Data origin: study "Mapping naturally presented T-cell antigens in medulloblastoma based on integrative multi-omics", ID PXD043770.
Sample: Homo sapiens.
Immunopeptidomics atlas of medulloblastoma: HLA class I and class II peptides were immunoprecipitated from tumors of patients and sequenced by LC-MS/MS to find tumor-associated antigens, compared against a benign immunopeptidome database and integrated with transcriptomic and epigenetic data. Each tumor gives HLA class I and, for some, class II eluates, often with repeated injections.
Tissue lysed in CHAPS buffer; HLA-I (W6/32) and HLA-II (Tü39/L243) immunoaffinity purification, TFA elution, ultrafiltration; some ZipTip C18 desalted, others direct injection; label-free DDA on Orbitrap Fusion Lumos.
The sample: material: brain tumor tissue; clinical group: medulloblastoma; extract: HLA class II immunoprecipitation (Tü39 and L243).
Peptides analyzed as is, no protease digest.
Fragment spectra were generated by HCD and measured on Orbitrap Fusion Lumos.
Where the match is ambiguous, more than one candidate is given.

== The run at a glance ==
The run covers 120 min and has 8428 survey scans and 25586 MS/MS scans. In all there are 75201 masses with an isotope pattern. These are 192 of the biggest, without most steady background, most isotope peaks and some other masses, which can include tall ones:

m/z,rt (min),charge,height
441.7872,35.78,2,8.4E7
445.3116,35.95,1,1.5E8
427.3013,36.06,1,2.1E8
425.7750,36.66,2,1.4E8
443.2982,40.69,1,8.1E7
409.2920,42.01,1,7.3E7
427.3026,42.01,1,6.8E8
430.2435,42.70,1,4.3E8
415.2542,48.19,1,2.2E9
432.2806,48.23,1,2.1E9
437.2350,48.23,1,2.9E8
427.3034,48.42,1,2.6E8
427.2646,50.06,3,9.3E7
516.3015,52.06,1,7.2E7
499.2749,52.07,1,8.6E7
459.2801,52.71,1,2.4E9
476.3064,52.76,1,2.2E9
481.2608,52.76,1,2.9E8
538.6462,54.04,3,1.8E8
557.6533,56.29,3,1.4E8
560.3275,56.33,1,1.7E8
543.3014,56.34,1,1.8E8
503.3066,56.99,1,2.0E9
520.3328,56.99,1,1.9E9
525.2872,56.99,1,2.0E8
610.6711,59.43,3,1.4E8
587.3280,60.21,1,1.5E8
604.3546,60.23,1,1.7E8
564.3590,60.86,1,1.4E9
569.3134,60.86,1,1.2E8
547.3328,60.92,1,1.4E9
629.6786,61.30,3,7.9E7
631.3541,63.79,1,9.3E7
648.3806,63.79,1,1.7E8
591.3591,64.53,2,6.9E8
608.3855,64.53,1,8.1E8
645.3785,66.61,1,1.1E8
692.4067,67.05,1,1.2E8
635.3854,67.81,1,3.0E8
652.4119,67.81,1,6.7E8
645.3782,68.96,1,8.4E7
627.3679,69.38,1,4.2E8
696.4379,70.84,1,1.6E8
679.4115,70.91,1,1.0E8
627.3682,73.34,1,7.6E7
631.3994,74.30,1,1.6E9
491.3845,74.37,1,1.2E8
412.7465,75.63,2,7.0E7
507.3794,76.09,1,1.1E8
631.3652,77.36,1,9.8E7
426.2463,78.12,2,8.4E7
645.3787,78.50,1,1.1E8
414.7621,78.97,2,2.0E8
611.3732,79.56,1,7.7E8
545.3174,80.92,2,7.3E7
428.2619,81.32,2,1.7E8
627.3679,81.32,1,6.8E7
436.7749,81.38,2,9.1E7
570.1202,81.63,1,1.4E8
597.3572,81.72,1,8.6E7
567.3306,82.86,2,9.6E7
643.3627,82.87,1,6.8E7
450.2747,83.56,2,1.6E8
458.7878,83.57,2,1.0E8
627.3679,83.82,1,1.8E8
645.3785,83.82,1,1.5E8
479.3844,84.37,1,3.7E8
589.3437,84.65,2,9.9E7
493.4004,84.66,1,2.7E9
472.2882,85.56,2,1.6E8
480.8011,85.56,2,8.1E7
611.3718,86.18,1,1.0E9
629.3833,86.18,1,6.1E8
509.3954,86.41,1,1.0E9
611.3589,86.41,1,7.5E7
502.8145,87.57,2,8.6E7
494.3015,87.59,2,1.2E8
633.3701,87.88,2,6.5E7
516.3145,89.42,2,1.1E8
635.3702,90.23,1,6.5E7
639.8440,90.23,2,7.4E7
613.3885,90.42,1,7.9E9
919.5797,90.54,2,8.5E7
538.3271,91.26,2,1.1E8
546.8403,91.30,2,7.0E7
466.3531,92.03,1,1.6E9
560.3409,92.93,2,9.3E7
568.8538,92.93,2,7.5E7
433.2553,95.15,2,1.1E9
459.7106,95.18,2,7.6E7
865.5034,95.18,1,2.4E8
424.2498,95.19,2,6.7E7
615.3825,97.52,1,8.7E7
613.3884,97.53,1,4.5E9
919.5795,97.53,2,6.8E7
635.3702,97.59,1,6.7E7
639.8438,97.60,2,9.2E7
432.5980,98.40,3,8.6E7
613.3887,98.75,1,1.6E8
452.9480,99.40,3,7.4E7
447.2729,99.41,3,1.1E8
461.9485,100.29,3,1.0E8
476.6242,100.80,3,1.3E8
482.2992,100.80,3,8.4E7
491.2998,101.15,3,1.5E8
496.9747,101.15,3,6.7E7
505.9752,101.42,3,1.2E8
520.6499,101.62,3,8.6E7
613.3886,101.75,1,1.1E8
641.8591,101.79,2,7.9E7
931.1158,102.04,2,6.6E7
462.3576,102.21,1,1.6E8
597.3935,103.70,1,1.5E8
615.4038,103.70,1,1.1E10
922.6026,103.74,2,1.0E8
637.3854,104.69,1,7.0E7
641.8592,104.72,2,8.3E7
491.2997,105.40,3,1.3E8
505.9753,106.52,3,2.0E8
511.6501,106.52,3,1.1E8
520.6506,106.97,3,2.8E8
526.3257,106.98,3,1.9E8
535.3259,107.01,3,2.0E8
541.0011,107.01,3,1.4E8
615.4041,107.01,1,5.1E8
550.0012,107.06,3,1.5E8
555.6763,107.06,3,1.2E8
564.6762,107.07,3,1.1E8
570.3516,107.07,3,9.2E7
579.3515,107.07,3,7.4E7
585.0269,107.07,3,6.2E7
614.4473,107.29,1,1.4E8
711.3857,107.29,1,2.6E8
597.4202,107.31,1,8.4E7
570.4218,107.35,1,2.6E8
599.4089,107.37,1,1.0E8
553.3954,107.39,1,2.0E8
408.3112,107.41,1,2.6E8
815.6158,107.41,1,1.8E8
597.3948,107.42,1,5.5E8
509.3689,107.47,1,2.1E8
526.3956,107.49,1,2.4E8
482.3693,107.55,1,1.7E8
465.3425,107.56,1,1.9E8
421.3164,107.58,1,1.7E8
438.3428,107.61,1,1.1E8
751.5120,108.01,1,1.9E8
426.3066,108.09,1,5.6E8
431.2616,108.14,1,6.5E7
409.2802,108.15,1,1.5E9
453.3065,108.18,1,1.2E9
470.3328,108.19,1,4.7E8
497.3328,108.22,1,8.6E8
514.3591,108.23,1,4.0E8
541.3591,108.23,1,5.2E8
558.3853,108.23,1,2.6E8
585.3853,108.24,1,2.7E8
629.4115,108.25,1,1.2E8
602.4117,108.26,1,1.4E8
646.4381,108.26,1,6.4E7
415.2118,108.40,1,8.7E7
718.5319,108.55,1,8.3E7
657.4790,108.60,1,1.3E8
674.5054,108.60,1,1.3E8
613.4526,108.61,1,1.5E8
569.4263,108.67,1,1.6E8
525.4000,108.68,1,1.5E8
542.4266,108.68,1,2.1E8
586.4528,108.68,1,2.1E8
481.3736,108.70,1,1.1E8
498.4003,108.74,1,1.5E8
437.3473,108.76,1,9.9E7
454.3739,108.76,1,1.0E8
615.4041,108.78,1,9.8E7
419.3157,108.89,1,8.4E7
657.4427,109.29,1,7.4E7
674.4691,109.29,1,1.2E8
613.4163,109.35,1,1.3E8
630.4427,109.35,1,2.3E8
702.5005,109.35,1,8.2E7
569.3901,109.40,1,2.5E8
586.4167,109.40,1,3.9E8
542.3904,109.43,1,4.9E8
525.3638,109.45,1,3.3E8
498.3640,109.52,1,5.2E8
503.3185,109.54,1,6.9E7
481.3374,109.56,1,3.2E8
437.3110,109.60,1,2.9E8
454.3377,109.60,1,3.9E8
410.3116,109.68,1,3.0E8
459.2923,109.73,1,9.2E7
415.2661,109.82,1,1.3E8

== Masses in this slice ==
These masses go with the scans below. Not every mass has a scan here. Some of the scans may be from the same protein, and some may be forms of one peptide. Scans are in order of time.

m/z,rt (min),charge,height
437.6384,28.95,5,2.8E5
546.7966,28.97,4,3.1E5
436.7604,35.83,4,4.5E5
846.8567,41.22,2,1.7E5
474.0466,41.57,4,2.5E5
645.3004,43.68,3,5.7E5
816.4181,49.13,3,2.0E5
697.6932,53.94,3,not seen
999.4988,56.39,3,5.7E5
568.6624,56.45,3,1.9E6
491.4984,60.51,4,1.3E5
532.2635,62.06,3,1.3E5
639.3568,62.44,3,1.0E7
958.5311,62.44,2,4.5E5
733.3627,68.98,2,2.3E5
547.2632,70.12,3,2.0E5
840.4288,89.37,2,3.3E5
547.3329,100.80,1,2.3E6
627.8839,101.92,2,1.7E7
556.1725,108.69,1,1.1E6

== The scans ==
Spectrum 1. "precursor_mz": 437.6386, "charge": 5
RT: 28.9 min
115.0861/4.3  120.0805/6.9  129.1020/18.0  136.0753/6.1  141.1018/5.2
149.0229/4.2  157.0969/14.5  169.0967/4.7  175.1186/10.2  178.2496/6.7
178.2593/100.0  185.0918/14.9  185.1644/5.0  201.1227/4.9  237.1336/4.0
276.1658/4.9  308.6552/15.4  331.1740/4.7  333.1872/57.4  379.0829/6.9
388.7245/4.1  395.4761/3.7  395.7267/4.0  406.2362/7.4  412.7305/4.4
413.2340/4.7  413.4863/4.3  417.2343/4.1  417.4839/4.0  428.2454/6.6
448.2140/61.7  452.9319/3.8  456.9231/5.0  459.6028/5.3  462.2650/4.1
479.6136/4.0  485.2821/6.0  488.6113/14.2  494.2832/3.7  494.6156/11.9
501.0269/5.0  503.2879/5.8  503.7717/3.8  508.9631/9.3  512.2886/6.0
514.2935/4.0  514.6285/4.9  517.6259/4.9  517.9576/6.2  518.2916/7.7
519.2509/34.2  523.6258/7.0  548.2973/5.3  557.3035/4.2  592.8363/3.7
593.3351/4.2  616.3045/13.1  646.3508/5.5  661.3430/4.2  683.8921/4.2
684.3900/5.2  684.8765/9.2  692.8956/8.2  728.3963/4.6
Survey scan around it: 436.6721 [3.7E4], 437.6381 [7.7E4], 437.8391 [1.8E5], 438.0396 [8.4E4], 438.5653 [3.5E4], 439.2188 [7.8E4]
Labelled peaks: 136.0753 is imm(Y), 141.1018 is int. PA-CO, 157.0969 is a2, 169.0967 is int. PA, 175.1186 is y1, 185.0918 is b2, 201.1227 is int. LS, 276.1658 is y2, 308.6552 is y6²⁺, 333.1872 is y3, 448.2140 is y4, 456.9231 is b12³⁺, 494.6156 is b13³⁺, 519.2509 is y5, 523.6258 is b14³⁺, 616.3045 is y6, 684.8765 is b12²⁺
Possible sequences:
- SPHRAATSYRLKLSPADGTR 99%
Source protein: Collagen alpha-1(XII) chain (COL12A1, Q99715)

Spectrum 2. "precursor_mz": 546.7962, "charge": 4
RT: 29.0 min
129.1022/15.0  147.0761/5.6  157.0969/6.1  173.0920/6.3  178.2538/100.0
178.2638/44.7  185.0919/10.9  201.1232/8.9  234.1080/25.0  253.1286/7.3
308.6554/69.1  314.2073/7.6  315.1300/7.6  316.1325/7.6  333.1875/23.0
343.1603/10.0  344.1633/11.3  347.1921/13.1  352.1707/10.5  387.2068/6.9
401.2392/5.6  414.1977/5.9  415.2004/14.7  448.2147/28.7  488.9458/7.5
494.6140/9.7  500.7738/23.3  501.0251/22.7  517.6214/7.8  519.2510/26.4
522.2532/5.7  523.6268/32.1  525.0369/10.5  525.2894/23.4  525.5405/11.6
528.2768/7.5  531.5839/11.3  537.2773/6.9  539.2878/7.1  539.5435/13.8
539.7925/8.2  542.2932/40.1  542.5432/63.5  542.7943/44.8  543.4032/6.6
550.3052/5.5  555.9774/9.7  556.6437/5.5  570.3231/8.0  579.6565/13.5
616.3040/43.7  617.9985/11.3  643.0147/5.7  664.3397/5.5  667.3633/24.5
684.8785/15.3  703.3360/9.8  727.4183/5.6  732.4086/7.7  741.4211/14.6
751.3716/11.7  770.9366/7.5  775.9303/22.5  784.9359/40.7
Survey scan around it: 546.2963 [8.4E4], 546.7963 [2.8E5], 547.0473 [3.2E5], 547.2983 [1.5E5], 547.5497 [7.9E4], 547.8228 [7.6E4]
Same neutral mass as scan 1, at another charge and at about the same time. Recurring here: scan 1's b12²⁺, b13³⁺, b14³⁺, y3, y4, y5, y6 and y6²⁺.
Labelled peaks: 157.0969 is a2, 173.0920 is int. AT, 185.0919 is b2, 201.1232 is int. LS, 308.6554 is y6²⁺, 333.1875 is y3, 352.1707 is y7²⁺, 448.2147 is y4, 494.6140 is b13³⁺, 500.7738 is y18⁴⁺, 501.0251 is y18⁴⁺ iso1, 519.2510 is y5, 523.6268 is b14³⁺, 525.0369 is y19⁴⁺, 525.2894 is y19⁴⁺ iso1, 525.5405 is y19⁴⁺ iso2, 542.2932 is prec-H2O⁴⁺, 542.5432 is prec-NH3⁴⁺, 542.7943 is prec-NH3⁴⁺ iso1, 555.9774 is b15³⁺, 579.6565 is b16³⁺, 616.3040 is y6, 617.9985 is b17³⁺, 667.3633 is y18³⁺, 684.8785 is b12²⁺, 703.3360 is y7, 732.4086 is y13²⁺, 741.4211 is b13²⁺, 775.9303 is b14-H2O²⁺, 784.9359 is b14²⁺
Possible sequences:
- SPHRAATSYRLKLSPADGTR 90%
Source protein: Collagen alpha-1(XII) chain (COL12A1, Q99715)

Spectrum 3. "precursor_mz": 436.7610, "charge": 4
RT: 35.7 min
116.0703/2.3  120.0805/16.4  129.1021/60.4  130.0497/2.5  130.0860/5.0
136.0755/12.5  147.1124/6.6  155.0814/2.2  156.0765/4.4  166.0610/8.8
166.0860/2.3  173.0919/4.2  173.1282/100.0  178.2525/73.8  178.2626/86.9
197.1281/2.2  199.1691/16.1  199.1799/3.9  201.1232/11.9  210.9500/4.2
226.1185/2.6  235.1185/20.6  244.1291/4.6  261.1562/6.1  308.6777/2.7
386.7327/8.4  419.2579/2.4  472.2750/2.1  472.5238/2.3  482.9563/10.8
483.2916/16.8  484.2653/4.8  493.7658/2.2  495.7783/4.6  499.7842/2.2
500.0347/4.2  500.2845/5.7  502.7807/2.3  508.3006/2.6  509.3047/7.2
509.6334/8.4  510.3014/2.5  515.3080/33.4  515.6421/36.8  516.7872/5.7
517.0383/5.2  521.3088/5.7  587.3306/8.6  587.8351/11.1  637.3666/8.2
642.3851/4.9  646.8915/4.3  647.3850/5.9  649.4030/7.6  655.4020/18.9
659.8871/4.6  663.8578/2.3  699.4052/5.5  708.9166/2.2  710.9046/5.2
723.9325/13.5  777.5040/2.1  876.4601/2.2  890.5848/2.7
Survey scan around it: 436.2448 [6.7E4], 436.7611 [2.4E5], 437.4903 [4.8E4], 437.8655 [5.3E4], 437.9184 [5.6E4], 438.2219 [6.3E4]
Labelled peaks: 120.0805 is imm(F), 129.1021 is y1-H2O, 130.0860 is y1-NH3, 136.0755 is imm(Y), 147.1124 is y1, 173.1282 is a2, 201.1232 is b2, 244.1291 is y2-NH3, 261.1562 is y2, 386.7327 is y12⁴⁺, 482.9563 is y11³⁺, 483.2916 is y11³⁺ iso1, 484.2653 is b8²⁺, 515.3080 is y12³⁺, 515.6421 is y12³⁺ iso1, 521.3088 is y4, 646.8915 is y10-NH3²⁺, 649.4030 is y5, 655.4020 is y10²⁺, 723.9325 is y11²⁺, 777.5040 is y6, 890.5848 is y7
Possible sequences:
- SLPHYQKLKKFLNK 99%
Source protein: Matrin-3 (MATR3, P43243)

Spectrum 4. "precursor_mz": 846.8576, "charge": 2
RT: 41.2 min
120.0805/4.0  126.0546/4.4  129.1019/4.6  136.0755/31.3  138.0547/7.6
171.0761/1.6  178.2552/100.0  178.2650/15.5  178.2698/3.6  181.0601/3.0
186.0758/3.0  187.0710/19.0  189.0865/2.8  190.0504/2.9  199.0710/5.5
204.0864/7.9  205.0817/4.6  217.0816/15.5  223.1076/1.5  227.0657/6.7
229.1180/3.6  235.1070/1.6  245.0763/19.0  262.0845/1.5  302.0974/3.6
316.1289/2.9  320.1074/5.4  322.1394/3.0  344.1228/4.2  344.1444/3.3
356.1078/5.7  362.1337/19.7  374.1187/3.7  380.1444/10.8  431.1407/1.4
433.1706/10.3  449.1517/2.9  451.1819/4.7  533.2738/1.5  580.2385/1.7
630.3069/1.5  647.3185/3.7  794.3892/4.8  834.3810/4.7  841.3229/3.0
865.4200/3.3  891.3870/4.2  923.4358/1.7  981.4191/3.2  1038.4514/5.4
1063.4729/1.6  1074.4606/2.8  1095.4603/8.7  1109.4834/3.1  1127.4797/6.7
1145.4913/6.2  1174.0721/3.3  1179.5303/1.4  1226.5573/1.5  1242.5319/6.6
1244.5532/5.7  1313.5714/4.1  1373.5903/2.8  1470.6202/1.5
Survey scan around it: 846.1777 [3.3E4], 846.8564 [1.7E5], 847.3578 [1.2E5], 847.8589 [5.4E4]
Labelled peaks: 120.0805 is imm(F), 136.0755 is imm(Y), 187.0710 is y2-H2O, 189.0865 is a2, 199.0710 is b2-H2O, 205.0817 is y2, 217.0816 is b2, 227.0657 is int. ED-H2O, 229.1180 is int. VE, 235.1070 is int. YA, 245.0763 is int. ED, 262.0845 is int. NM[Oxidation], 302.0974 is y3-H2O, 320.1074 is y3, 322.1394 is int. SYA, 344.1444 is int. VED, 356.1078 is int. EDE-H2O, 362.1337 is b3-H2O, 374.1187 is int. EDE, 380.1444 is b3, 431.1407 is y4-H2O, 433.1706 is b4-H2O, 449.1517 is y4, 451.1819 is b4, 580.2385 is b5-H2O, 834.3810 is y8, 841.3229 is b7-H2O, 981.4191 is y9, 1074.4606 is b9, 1095.4603 is y10, 1127.4797 is b10-H2O, 1145.4913 is b10, 1226.5573 is b11-H2O, 1242.5319 is y11, 1244.5532 is b11, 1313.5714 is y12, 1373.5903 is b12, 1470.6202 is b13-H2O
Possible sequences:
- ESYAFNM[Oxidation]KSAVEDEG 99%
Source protein: Heat shock 70 kDa protein 1A (HSPA1A, P0DMV8)

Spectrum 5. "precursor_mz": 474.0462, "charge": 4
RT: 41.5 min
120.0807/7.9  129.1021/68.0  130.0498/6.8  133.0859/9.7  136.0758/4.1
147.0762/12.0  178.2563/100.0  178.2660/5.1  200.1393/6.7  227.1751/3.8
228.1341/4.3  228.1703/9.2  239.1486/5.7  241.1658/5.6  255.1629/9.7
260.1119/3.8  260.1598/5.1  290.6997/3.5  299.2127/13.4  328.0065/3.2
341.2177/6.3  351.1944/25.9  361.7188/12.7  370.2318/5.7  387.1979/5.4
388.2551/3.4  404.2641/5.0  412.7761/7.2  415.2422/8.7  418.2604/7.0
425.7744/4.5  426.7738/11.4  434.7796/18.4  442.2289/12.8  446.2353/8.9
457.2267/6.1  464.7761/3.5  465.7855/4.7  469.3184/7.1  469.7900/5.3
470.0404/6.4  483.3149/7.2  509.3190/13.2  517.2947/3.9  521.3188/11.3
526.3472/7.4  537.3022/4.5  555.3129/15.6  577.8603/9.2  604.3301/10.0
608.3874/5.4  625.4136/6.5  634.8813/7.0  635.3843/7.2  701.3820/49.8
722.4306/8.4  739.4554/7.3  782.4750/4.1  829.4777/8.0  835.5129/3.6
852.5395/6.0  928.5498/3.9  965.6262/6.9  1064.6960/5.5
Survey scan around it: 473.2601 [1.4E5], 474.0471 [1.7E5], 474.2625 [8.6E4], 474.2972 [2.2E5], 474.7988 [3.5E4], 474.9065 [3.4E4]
Labelled peaks: 130.0498 is y1-NH3, 147.0762 is y1, 200.1393 is int. QV-CO, 227.1751 is int. LL, 228.1341 is int. QV, 228.1703 is int. VK, 255.1629 is b4-NH3²⁺, 260.1598 is y2, 341.2177 is int. LQV, 351.1944 is y6²⁺, 361.7188 is b6-NH3²⁺, 370.2318 is b6²⁺, 388.2551 is y3, 415.2422 is y7²⁺, 418.2604 is b7-NH3²⁺, 426.7738 is b7²⁺, 442.2289 is int. KPSE, 464.7761 is y8²⁺, 469.7900 is prec-NH3⁴⁺, 470.0404 is prec-NH3⁴⁺ iso1, 483.3149 is b8²⁺, 509.3190 is b4-NH3, 517.2947 is y4, 521.3188 is y9²⁺, 526.3472 is b4, 555.3129 is int. PSEKI, 577.8603 is y10²⁺, 604.3301 is y5, 608.3874 is b5-NH3, 625.4136 is b5, 634.8813 is y11²⁺, 635.3843 is y11²⁺ iso1, 701.3820 is y6, 722.4306 is b6-NH3, 739.4554 is b6, 829.4777 is y7, 835.5129 is b7-NH3, 852.5395 is b7, 928.5498 is y8, 965.6262 is b8, 1064.6960 is b9
Possible sequences:
- KRLQVNLLVKPSEKIQ 99%
Source protein: Platelet glycoprotein 4 (CD36, P16671)

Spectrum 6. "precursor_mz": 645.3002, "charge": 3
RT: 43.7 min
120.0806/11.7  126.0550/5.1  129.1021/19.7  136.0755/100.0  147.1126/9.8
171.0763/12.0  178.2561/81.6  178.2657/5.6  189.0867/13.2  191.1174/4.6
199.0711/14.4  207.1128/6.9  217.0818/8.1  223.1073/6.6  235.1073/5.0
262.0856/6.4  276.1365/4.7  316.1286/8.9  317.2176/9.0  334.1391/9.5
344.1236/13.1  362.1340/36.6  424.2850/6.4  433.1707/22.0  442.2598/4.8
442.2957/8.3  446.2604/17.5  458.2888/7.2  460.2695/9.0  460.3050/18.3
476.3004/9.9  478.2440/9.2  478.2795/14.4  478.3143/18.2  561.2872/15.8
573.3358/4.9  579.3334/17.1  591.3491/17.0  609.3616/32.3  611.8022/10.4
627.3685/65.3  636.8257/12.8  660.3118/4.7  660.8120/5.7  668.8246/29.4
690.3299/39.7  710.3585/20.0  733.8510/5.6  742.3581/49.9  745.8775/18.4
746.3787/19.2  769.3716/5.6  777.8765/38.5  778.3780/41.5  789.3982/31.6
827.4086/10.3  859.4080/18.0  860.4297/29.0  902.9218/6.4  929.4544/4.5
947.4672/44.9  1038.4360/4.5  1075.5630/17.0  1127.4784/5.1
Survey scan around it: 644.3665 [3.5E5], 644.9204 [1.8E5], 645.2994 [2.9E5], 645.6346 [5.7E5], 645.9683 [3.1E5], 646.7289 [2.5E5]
Against scan 4, the neutral mass is about 241.18 Da heavier. Shared peaks include that scan's b2. Moved by the same mass: scan 4's y2 to 446.2604 (y4 here), y3 to 561.2872 (y5 here), y4 to 690.3299 (y6 here), y8 to 1075.5630 (y10 here).
Labelled peaks: 120.0806 is imm(F), 129.1021 is y1-H2O, 136.0755 is imm(Y), 147.1126 is y1, 189.0867 is a2, 199.0711 is b2-H2O, 207.1128 is int. YA-CO, 217.0818 is b2, 235.1073 is int. YA, 262.0856 is int. NM[Oxidation], 276.1365 is int. M[Oxidation]K, 317.2176 is y3, 362.1340 is b3-H2O, 433.1707 is b4-H2O, 446.2604 is y4, 561.2872 is y5, 611.8022 is y11²⁺, 636.8257 is y12-CH4SO²⁺, 660.3118 is y12-NH3²⁺, 660.8120 is y12-NH3²⁺ iso1, 668.8246 is y12²⁺, 690.3299 is y6, 710.3585 is y13-CH4SO²⁺, 733.8510 is y13-NH3²⁺, 742.3581 is y13²⁺, 745.8775 is y14-CH4SO²⁺, 746.3787 is y14-CH4SO²⁺ iso1, 777.8765 is y14²⁺, 778.3780 is y14²⁺ iso1, 789.3982 is y7, 827.4086 is y15-CH4SO²⁺, 859.4080 is y15²⁺, 860.4297 is y8, 902.9218 is y16²⁺, 929.4544 is y9-H2O, 947.4672 is y9, 1075.5630 is y10, 1127.4784 is b10-H2O
Possible sequences:
- ESYAFNM[Oxidation]KSAVEDEGLK 99%
Source protein: Heat shock 70 kDa protein 1A (HSPA1A, P0DMV8)

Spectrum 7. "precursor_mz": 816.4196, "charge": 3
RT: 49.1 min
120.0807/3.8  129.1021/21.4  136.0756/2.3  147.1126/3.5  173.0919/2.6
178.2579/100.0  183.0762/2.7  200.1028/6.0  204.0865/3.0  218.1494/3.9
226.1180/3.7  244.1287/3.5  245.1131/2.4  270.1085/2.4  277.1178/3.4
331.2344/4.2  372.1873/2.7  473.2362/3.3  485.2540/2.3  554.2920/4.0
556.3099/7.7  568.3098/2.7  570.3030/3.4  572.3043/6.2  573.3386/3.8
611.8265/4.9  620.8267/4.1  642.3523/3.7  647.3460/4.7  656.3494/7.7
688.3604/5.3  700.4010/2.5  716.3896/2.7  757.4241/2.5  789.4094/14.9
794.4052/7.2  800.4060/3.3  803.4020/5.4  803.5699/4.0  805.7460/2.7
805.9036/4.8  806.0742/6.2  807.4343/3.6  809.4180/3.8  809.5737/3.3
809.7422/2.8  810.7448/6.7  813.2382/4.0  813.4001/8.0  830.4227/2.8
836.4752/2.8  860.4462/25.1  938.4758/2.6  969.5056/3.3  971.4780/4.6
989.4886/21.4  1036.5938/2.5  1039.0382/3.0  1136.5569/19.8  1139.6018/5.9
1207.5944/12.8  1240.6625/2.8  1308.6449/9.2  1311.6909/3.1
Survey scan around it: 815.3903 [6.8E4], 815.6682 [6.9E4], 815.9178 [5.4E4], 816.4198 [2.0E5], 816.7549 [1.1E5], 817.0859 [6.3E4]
Labelled peaks: 120.0807 is imm(F), 129.1021 is y1-H2O, 147.1126 is y1, 173.0919 is int. TA, 200.1028 is int. QA, 244.1287 is int. DK, 270.1085 is int. GPD, 277.1178 is int. FE, 331.2344 is y3, 372.1873 is b4, 473.2362 is b5, 485.2540 is b10²⁺, 554.2920 is b6-H2O, 556.3099 is y5-NH3, 570.3030 is b12²⁺, 572.3043 is b6, 573.3386 is y5, 611.8265 is b13-H2O²⁺, 620.8267 is b13²⁺, 647.3460 is b14-H2O²⁺, 656.3494 is b14²⁺, 688.3604 is y6, 700.4010 is b7, 757.4241 is b8, 789.4094 is y7, 794.4052 is b16²⁺, 810.7448 is prec-NH3³⁺, 860.4462 is y8, 938.4758 is y18²⁺, 969.5056 is b10, 971.4780 is y9-H2O, 989.4886 is y9, 1136.5569 is y10, 1139.6018 is b12, 1207.5944 is y11, 1240.6625 is b13, 1308.6449 is y12, 1311.6909 is b14
Possible sequences:
- GADKTVKGPDGLTAFEATDNQAIK 99%
Source protein: Myotrophin (MTPN, P58546)

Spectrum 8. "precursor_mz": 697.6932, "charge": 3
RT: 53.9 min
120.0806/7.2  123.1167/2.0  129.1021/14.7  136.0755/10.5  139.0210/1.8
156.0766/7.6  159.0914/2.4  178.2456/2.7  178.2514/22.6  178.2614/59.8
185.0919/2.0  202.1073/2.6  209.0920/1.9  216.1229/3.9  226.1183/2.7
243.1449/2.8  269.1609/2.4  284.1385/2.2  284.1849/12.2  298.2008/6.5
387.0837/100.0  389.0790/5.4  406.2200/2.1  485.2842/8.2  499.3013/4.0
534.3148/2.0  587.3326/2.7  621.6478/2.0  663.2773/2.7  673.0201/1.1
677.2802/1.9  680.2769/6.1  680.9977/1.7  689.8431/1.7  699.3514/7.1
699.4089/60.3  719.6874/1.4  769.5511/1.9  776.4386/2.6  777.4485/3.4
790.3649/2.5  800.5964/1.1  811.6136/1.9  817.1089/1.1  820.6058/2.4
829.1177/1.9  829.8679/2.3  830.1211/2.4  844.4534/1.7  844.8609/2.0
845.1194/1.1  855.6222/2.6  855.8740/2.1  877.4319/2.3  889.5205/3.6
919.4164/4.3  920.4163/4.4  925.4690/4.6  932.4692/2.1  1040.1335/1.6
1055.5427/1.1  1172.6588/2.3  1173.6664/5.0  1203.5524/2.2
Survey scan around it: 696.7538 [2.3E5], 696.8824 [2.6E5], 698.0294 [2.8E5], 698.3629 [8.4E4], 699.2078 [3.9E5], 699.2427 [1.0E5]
Labelled peaks: 120.0806 is imm(F), 156.0766 is y1, 159.0914 is imm(W), 226.1183 is b2-NH3, 243.1449 is b2, 269.1609 is y2, 406.2200 is y3, 534.3148 is y4, 776.4386 is y6, 790.3649 is b7, 889.5205 is y7, 919.4164 is b8, 920.4163 is b8 iso1, 1172.6588 is y9
Possible sequences:
- KNPSFSEEPWLEIKHLH 90%
Source protein: Nesprin-2 (SYNE2, Q8WXH0)

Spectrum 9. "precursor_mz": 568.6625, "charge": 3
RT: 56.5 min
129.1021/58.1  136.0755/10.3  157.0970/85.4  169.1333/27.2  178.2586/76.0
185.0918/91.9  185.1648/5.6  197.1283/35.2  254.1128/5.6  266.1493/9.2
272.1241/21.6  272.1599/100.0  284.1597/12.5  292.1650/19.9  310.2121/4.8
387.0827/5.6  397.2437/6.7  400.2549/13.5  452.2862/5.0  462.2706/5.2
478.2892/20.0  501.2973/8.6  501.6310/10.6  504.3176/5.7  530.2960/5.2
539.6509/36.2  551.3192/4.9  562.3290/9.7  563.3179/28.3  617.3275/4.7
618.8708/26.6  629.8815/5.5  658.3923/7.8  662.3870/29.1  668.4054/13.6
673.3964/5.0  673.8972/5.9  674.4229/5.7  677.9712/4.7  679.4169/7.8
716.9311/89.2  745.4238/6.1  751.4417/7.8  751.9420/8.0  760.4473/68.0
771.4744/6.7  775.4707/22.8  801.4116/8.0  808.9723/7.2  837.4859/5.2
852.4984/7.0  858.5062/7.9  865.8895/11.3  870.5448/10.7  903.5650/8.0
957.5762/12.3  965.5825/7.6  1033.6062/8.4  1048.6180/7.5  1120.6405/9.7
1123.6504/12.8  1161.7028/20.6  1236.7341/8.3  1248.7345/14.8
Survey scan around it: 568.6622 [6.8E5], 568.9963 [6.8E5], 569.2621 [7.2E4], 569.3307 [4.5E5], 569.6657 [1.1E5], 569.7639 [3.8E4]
Labelled peaks: 136.0755 is imm(Y), 157.0970 is a2, 169.1333 is int. PV-CO, 185.0918 is b2, 197.1283 is int. PV, 254.1128 is b3-H2O, 266.1493 is int. SPV-H2O, 272.1241 is b3, 272.1599 is y3, 284.1597 is int. SPV, 292.1650 is int. YK, 310.2121 is int. PVL, 397.2437 is int. SPVL, 400.2549 is y4, 452.2862 is y8²⁺, 462.2706 is int. LGYK, 478.2892 is y13³⁺, 504.3176 is int. YKIV, 530.2960 is int. PVLGY, 539.6509 is y15³⁺, 551.3192 is int. PSPVLG, 562.3290 is y10²⁺, 563.3179 is y5, 618.8708 is y11²⁺, 658.3923 is int. PVLGYK, 662.3870 is y6, 668.4054 is y12²⁺, 716.9311 is y13²⁺, 751.4417 is y14-H2O²⁺, 751.9420 is y14-H2O²⁺ iso1, 760.4473 is y14²⁺, 775.4707 is y7, 801.4116 is b8, 808.9723 is y15²⁺, 903.5650 is y8, 1123.6504 is y10, 1236.7341 is y11
Possible sequences:
- SPSPVLGYKIVYKPVG 99%
Source protein: Collagen alpha-1(XII) chain (COL12A1, Q99715)

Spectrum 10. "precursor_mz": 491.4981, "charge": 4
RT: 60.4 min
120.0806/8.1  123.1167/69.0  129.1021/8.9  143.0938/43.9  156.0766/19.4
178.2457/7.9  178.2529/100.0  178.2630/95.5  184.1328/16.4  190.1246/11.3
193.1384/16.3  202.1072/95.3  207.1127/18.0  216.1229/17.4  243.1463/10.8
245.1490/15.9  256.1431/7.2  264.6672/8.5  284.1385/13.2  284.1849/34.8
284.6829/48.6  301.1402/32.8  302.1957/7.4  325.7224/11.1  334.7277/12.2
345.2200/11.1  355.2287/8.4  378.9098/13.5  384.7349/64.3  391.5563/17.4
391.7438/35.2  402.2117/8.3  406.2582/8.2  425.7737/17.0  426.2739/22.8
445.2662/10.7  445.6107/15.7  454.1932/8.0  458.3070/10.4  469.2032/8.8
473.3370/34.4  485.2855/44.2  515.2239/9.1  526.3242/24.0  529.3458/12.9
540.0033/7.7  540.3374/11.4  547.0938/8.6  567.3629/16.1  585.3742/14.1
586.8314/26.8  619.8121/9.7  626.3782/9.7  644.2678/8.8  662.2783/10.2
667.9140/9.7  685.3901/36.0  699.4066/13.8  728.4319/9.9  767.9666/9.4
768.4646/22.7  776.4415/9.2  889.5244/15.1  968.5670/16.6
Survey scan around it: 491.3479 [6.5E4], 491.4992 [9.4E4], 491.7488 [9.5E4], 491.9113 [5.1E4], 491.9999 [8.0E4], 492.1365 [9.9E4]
Against scan 8, this peptide measures about 128.09 Da lighter. The peaks in common include that scan's y1, y6 and y7. Moved by the same mass: scan 8's b7 to 662.2783 (b6 here).
Labelled peaks: 120.0806 is imm(F), 156.0766 is y1, 391.5563 is y9³⁺, 445.2662 is y7²⁺, 515.2239 is b5-H2O, 586.8314 is y9²⁺, 644.2678 is b6-H2O, 662.2783 is b6, 776.4415 is y6, 889.5244 is y7
Possible sequences:
- NPSFSEEPWLEIKHLH 90%
Source protein: Nesprin-2 (SYNE2, Q8WXH0)

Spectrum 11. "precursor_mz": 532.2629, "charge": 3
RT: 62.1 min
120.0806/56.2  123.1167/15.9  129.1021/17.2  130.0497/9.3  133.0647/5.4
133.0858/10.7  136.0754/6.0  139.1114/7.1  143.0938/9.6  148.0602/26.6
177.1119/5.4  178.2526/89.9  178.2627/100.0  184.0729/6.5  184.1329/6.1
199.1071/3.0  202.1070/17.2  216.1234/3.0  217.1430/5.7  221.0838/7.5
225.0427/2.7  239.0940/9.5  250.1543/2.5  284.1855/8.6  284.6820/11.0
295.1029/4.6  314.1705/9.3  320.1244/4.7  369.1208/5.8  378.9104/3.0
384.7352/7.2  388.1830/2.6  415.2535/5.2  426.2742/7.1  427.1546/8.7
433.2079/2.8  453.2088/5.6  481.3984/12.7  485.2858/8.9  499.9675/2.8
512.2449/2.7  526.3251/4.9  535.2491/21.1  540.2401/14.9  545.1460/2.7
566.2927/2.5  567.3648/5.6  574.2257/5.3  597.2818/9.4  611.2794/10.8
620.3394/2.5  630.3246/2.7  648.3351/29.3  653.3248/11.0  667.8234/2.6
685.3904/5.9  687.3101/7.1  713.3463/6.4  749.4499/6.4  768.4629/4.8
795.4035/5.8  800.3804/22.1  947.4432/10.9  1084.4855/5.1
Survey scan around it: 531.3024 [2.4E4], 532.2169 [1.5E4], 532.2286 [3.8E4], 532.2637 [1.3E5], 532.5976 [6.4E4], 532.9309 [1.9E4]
Labelled peaks: 120.0806 is imm(F), 130.0497 is y1-H2O, 148.0602 is y1, 199.1071 is b2-NH3, 320.1244 is int. GDF, 388.1830 is b4, 427.1546 is int. SSDH, 433.2079 is b8-NH3²⁺, 453.2088 is int. SDHL, 535.2491 is b5, 611.2794 is b11²⁺, 620.3394 is a6, 630.3246 is b6-H2O, 648.3351 is b6, 667.8234 is b12²⁺, 713.3463 is y6, 795.4035 is b7, 800.3804 is y7, 947.4432 is y8, 1084.4855 is b10
Possible sequences:
- SKGDFLFSSDHLIE 99%
Source protein: Unconventional myosin-Ib (MYO1B, O43795)

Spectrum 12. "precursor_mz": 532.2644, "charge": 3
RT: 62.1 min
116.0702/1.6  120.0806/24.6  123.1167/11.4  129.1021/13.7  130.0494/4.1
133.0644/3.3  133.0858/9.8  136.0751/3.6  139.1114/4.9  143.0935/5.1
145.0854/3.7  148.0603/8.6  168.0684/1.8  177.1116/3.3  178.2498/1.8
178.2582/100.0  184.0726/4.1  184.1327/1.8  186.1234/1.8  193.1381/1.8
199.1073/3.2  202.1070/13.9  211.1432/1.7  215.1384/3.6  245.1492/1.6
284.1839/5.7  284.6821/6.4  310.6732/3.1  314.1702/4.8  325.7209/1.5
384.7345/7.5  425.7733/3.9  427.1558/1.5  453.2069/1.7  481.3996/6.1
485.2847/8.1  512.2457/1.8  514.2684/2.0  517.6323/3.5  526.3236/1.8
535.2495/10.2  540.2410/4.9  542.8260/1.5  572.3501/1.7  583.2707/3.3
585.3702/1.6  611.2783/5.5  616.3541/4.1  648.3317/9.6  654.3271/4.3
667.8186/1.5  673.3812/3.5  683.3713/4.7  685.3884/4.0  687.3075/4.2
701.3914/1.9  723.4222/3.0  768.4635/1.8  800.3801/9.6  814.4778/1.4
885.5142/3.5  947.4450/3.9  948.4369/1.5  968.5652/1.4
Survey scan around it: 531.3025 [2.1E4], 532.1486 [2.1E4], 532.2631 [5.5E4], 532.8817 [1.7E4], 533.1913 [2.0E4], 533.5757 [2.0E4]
Same precursor as scan 11 and at about the same time. Recurring here: that scan's b5, b6, b11²⁺, b12²⁺, y1, y7 and y8.
Labelled peaks: 120.0806 is imm(F), 130.0494 is y1-H2O, 148.0603 is y1, 199.1073 is b2-NH3, 427.1558 is int. SSDH, 453.2069 is int. SDHL, 535.2495 is b5, 611.2783 is b11²⁺, 648.3317 is b6, 667.8186 is b12²⁺, 800.3801 is y7, 947.4450 is y8
Possible sequences:
- SKGDFLFSSDHLIE 90%
Source protein: Unconventional myosin-Ib (MYO1B, O43795)

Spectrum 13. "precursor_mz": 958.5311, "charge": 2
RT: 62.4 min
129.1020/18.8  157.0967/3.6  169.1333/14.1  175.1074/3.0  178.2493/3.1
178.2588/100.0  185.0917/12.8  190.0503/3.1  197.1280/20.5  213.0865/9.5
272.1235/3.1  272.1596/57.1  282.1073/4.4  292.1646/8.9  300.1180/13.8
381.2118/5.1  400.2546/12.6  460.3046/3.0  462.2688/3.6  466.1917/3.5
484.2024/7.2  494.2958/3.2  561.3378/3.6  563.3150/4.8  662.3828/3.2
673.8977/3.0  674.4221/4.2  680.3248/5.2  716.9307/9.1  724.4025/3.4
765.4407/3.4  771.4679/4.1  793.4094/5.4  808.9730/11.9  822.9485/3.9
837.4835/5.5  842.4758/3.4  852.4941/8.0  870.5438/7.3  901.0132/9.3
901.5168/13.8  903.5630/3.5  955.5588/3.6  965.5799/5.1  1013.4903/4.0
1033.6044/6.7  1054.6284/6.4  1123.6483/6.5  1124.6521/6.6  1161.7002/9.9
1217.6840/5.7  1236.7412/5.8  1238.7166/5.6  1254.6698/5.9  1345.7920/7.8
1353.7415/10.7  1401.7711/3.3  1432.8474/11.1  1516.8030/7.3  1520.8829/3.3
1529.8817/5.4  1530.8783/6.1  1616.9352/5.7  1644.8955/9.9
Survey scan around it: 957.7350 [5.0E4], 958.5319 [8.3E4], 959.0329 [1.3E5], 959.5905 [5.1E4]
Compared with scan 9, the neutral mass is about 212.08 Da heavier. Recurring here: scan 9's y4, y5, y6, y8, y10, y11, y13²⁺ and y15²⁺. Shifted by that mass: that scan's b3 to 484.2024 (b5 here), b8 to 1013.4903 (b10 here).
Labelled peaks: 157.0967 is y2-H2O, 169.1333 is int. PV-CO, 175.1074 is y2, 185.0917 is a2, 197.1280 is int. PV, 213.0865 is b2, 272.1235 is a3, 272.1596 is y3, 282.1073 is b3-H2O, 292.1646 is int. YK, 300.1180 is b3, 381.2118 is int. PSPV, 400.2546 is y4, 462.2688 is int. LGYK, 466.1917 is b5-H2O, 484.2024 is b5, 494.2958 is int. PSPVL, 563.3150 is y5, 662.3828 is y6, 680.3248 is b7, 716.9307 is y13²⁺, 793.4094 is b8, 808.9730 is y15²⁺, 822.9485 is b15²⁺, 852.4941 is y16²⁺, 901.0132 is y17²⁺, 901.5168 is y17²⁺ iso1, 903.5630 is y8, 1013.4903 is b10, 1123.6483 is y10, 1124.6521 is y10 iso1, 1236.7412 is y11, 1254.6698 is b12, 1353.7415 is b13, 1432.8474 is y13, 1516.8030 is b14, 1616.9352 is y15, 1644.8955 is b15
Possible sequences:
- DPSPSPVLGYKIVYKPVG 99%
Source protein: Collagen alpha-1(XII) chain (COL12A1, Q99715)

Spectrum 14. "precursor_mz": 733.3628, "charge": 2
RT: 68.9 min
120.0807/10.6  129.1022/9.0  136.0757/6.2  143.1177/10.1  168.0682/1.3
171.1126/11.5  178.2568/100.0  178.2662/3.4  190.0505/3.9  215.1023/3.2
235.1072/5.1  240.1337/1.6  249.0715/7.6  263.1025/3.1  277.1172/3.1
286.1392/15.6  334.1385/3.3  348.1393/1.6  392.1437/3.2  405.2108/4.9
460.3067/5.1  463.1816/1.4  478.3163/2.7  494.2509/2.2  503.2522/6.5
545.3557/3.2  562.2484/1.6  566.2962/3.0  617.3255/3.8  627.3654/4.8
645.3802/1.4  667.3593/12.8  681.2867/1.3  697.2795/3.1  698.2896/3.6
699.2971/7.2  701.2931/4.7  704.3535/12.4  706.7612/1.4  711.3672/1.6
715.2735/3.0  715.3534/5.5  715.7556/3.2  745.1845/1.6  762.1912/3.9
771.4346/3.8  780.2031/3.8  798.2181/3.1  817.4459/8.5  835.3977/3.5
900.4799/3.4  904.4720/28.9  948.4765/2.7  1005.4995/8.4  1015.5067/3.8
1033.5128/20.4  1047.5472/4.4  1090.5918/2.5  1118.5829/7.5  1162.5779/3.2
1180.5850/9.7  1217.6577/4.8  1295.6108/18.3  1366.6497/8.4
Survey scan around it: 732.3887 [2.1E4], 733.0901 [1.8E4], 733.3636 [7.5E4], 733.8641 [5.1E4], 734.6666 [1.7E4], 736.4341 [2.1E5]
Labelled peaks: 120.0807 is imm(F), 143.1177 is a2, 171.1126 is b2, 215.1023 is int. VD, 235.1072 is int. DF-CO, 249.0715 is y2, 263.1025 is int. DF, 277.1172 is int. FE, 286.1392 is b3, 334.1385 is int. ADF, 348.1393 is y3, 392.1437 is int. DFE, 463.1816 is int. ADFE, 494.2509 is b9-H2O²⁺, 503.2522 is b9²⁺, 562.2484 is b5, 617.3255 is y5, 704.3535 is y6, 817.4459 is y7, 904.4720 is y8, 1005.4995 is b9, 1015.5067 is y9-H2O, 1033.5128 is y9, 1090.5918 is a10, 1118.5829 is b10, 1162.5779 is y10-H2O, 1180.5850 is y10, 1217.6577 is b11, 1295.6108 is y11, 1366.6497 is y12
Possible sequences:
- VADFESLSRIVDD 99%
Source protein: Collagen alpha-1(XII) chain (COL12A1, Q99715)

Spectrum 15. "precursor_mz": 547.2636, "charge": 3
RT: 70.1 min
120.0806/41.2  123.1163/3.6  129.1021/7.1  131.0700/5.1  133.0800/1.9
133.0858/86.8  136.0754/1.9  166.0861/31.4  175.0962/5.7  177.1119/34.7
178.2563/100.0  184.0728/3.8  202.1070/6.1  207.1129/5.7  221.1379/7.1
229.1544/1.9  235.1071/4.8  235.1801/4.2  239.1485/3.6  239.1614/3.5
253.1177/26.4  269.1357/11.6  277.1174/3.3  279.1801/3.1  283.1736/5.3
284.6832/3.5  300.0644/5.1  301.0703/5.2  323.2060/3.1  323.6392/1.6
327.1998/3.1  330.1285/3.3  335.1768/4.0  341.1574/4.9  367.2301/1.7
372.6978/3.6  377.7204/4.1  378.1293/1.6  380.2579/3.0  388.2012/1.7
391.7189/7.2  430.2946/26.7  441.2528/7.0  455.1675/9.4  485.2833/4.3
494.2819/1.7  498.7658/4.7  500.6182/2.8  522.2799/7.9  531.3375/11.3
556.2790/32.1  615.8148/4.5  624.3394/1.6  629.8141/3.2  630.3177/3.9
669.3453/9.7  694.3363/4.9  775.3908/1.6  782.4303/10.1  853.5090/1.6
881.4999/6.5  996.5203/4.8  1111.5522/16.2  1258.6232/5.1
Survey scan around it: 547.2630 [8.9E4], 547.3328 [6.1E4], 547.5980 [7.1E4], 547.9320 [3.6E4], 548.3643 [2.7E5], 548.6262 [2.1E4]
Labelled peaks: 120.0806 is imm(F), 166.0861 is y1, 235.1071 is y2-H2O, 253.1177 is y2, 330.1285 is int. VDD, 335.1768 is b5²⁺, 378.1293 is int. DDF, 391.7189 is b6²⁺, 441.2528 is b7²⁺, 494.2819 is a4, 498.7658 is b8²⁺, 522.2799 is b4, 556.2790 is b9²⁺, 629.8141 is b10²⁺, 630.3177 is b10²⁺ iso1, 669.3453 is b5, 694.3363 is b11²⁺, 782.4303 is b6, 853.5090 is a7, 881.4999 is b7, 996.5203 is b8, 1111.5522 is b9, 1258.6232 is b10
Possible sequences:
- ERHVFIVDDFESF 99%
Source protein: Collagen alpha-1(XII) chain (COL12A1, Q99715)

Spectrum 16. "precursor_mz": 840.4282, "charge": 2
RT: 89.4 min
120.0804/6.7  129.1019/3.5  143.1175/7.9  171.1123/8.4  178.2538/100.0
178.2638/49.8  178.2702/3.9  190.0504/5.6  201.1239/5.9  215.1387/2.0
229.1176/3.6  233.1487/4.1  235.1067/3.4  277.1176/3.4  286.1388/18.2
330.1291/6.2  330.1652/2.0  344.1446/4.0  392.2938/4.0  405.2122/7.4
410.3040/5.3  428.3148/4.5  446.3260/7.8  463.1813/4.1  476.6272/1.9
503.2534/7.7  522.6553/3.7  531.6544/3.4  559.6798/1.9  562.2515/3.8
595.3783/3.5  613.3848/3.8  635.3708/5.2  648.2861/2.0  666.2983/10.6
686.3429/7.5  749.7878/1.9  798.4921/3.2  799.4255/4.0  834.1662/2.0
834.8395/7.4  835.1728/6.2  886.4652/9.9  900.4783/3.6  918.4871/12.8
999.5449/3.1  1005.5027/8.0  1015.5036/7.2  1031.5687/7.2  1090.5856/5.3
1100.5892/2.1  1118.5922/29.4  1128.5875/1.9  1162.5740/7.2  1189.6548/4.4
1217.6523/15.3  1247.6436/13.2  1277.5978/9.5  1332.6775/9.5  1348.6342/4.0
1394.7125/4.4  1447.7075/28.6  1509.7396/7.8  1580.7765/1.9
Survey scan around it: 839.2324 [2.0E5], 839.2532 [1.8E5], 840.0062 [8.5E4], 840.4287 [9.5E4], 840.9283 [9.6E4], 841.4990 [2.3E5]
Relative to scan 14, the neutral mass is about 214.13 Da heavier. Recurring here: scan 14's b2, b3, b5, b9, b9²⁺, b10 and b11. Shifted by that mass: that scan's y6 to 918.4871 (y8 here), y7 to 1031.5687 (y9 here), y9 to 1247.6436 (y11 here), y10 to 1394.7125 (y12 here), y11 to 1509.7396 (y13 here).
Labelled peaks: 120.0804 is imm(F), 143.1175 is a2, 171.1123 is b2, 215.1387 is y2-H2O, 233.1487 is y2, 286.1388 is b3, 330.1291 is int. VDD, 330.1652 is y3-H2O, 344.1446 is int. DDL, 463.1813 is int. ADFE, 503.2534 is b9²⁺, 562.2515 is b5, 900.4783 is y8-H2O, 918.4871 is y8, 1005.5027 is b9, 1031.5687 is y9, 1090.5856 is a10, 1118.5922 is b10, 1189.6548 is a11, 1217.6523 is b11, 1247.6436 is y11, 1332.6775 is b12, 1394.7125 is y12, 1447.7075 is b13, 1509.7396 is y13, 1580.7765 is y14
Possible sequences:
- VADFESLSRIVDDLT 99%
Source protein: Collagen alpha-1(XII) chain (COL12A1, Q99715)

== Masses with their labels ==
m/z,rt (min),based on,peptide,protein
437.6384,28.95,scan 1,SPHRAATSYRLKLSPADGTR,COL12A1
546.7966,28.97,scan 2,SPHRAATSYRLKLSPADGTR,COL12A1
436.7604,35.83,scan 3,SLPHYQKLKKFLNK,MATR3
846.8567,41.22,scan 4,ESYAFNM[Oxidation]KSAVEDEG,HSPA1A
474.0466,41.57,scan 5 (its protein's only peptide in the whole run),KRLQVNLLVKPSEKIQ,CD36 (rests on one peptide)
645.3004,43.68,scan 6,ESYAFNM[Oxidation]KSAVEDEGLK,HSPA1A
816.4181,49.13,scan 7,GADKTVKGPDGLTAFEATDNQAIK,MTPN
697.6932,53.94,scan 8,KNPSFSEEPWLEIKHLH,SYNE2
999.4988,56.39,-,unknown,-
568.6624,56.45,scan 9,SPSPVLGYKIVYKPVG,COL12A1
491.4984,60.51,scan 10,NPSFSEEPWLEIKHLH,SYNE2
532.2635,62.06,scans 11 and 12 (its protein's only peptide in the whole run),SKGDFLFSSDHLIE,MYO1B (rests on one peptide)
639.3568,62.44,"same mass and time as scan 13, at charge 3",DPSPSPVLGYKIVYKPVG,COL12A1
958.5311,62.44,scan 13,DPSPSPVLGYKIVYKPVG,COL12A1
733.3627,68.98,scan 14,VADFESLSRIVDD,COL12A1
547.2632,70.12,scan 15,ERHVFIVDDFESF,COL12A1
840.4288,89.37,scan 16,VADFESLSRIVDDLT,COL12A1
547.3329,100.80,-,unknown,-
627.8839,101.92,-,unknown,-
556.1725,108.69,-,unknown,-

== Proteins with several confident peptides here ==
- Scans 1, 2, 9, 13, 14, 15 and 16: 6 peptides of Collagen alpha-1(XII) chain (COL12A1, Q99715). These scans cover residues 1358-1372, 2137-2154, 2225-2244 and 2477-2489 of its 3063 residues.
- Scans 4 and 6: 2 peptides of Heat shock 70 kDa protein 1A (HSPA1A, P0DMV8). These scans cover residues 543-559 of its 641 residues.
- Scans 8 and 10: 2 peptides of Nesprin-2 (SYNE2, Q8WXH0). These scans cover residues 2214-2230 of its 6885 residues.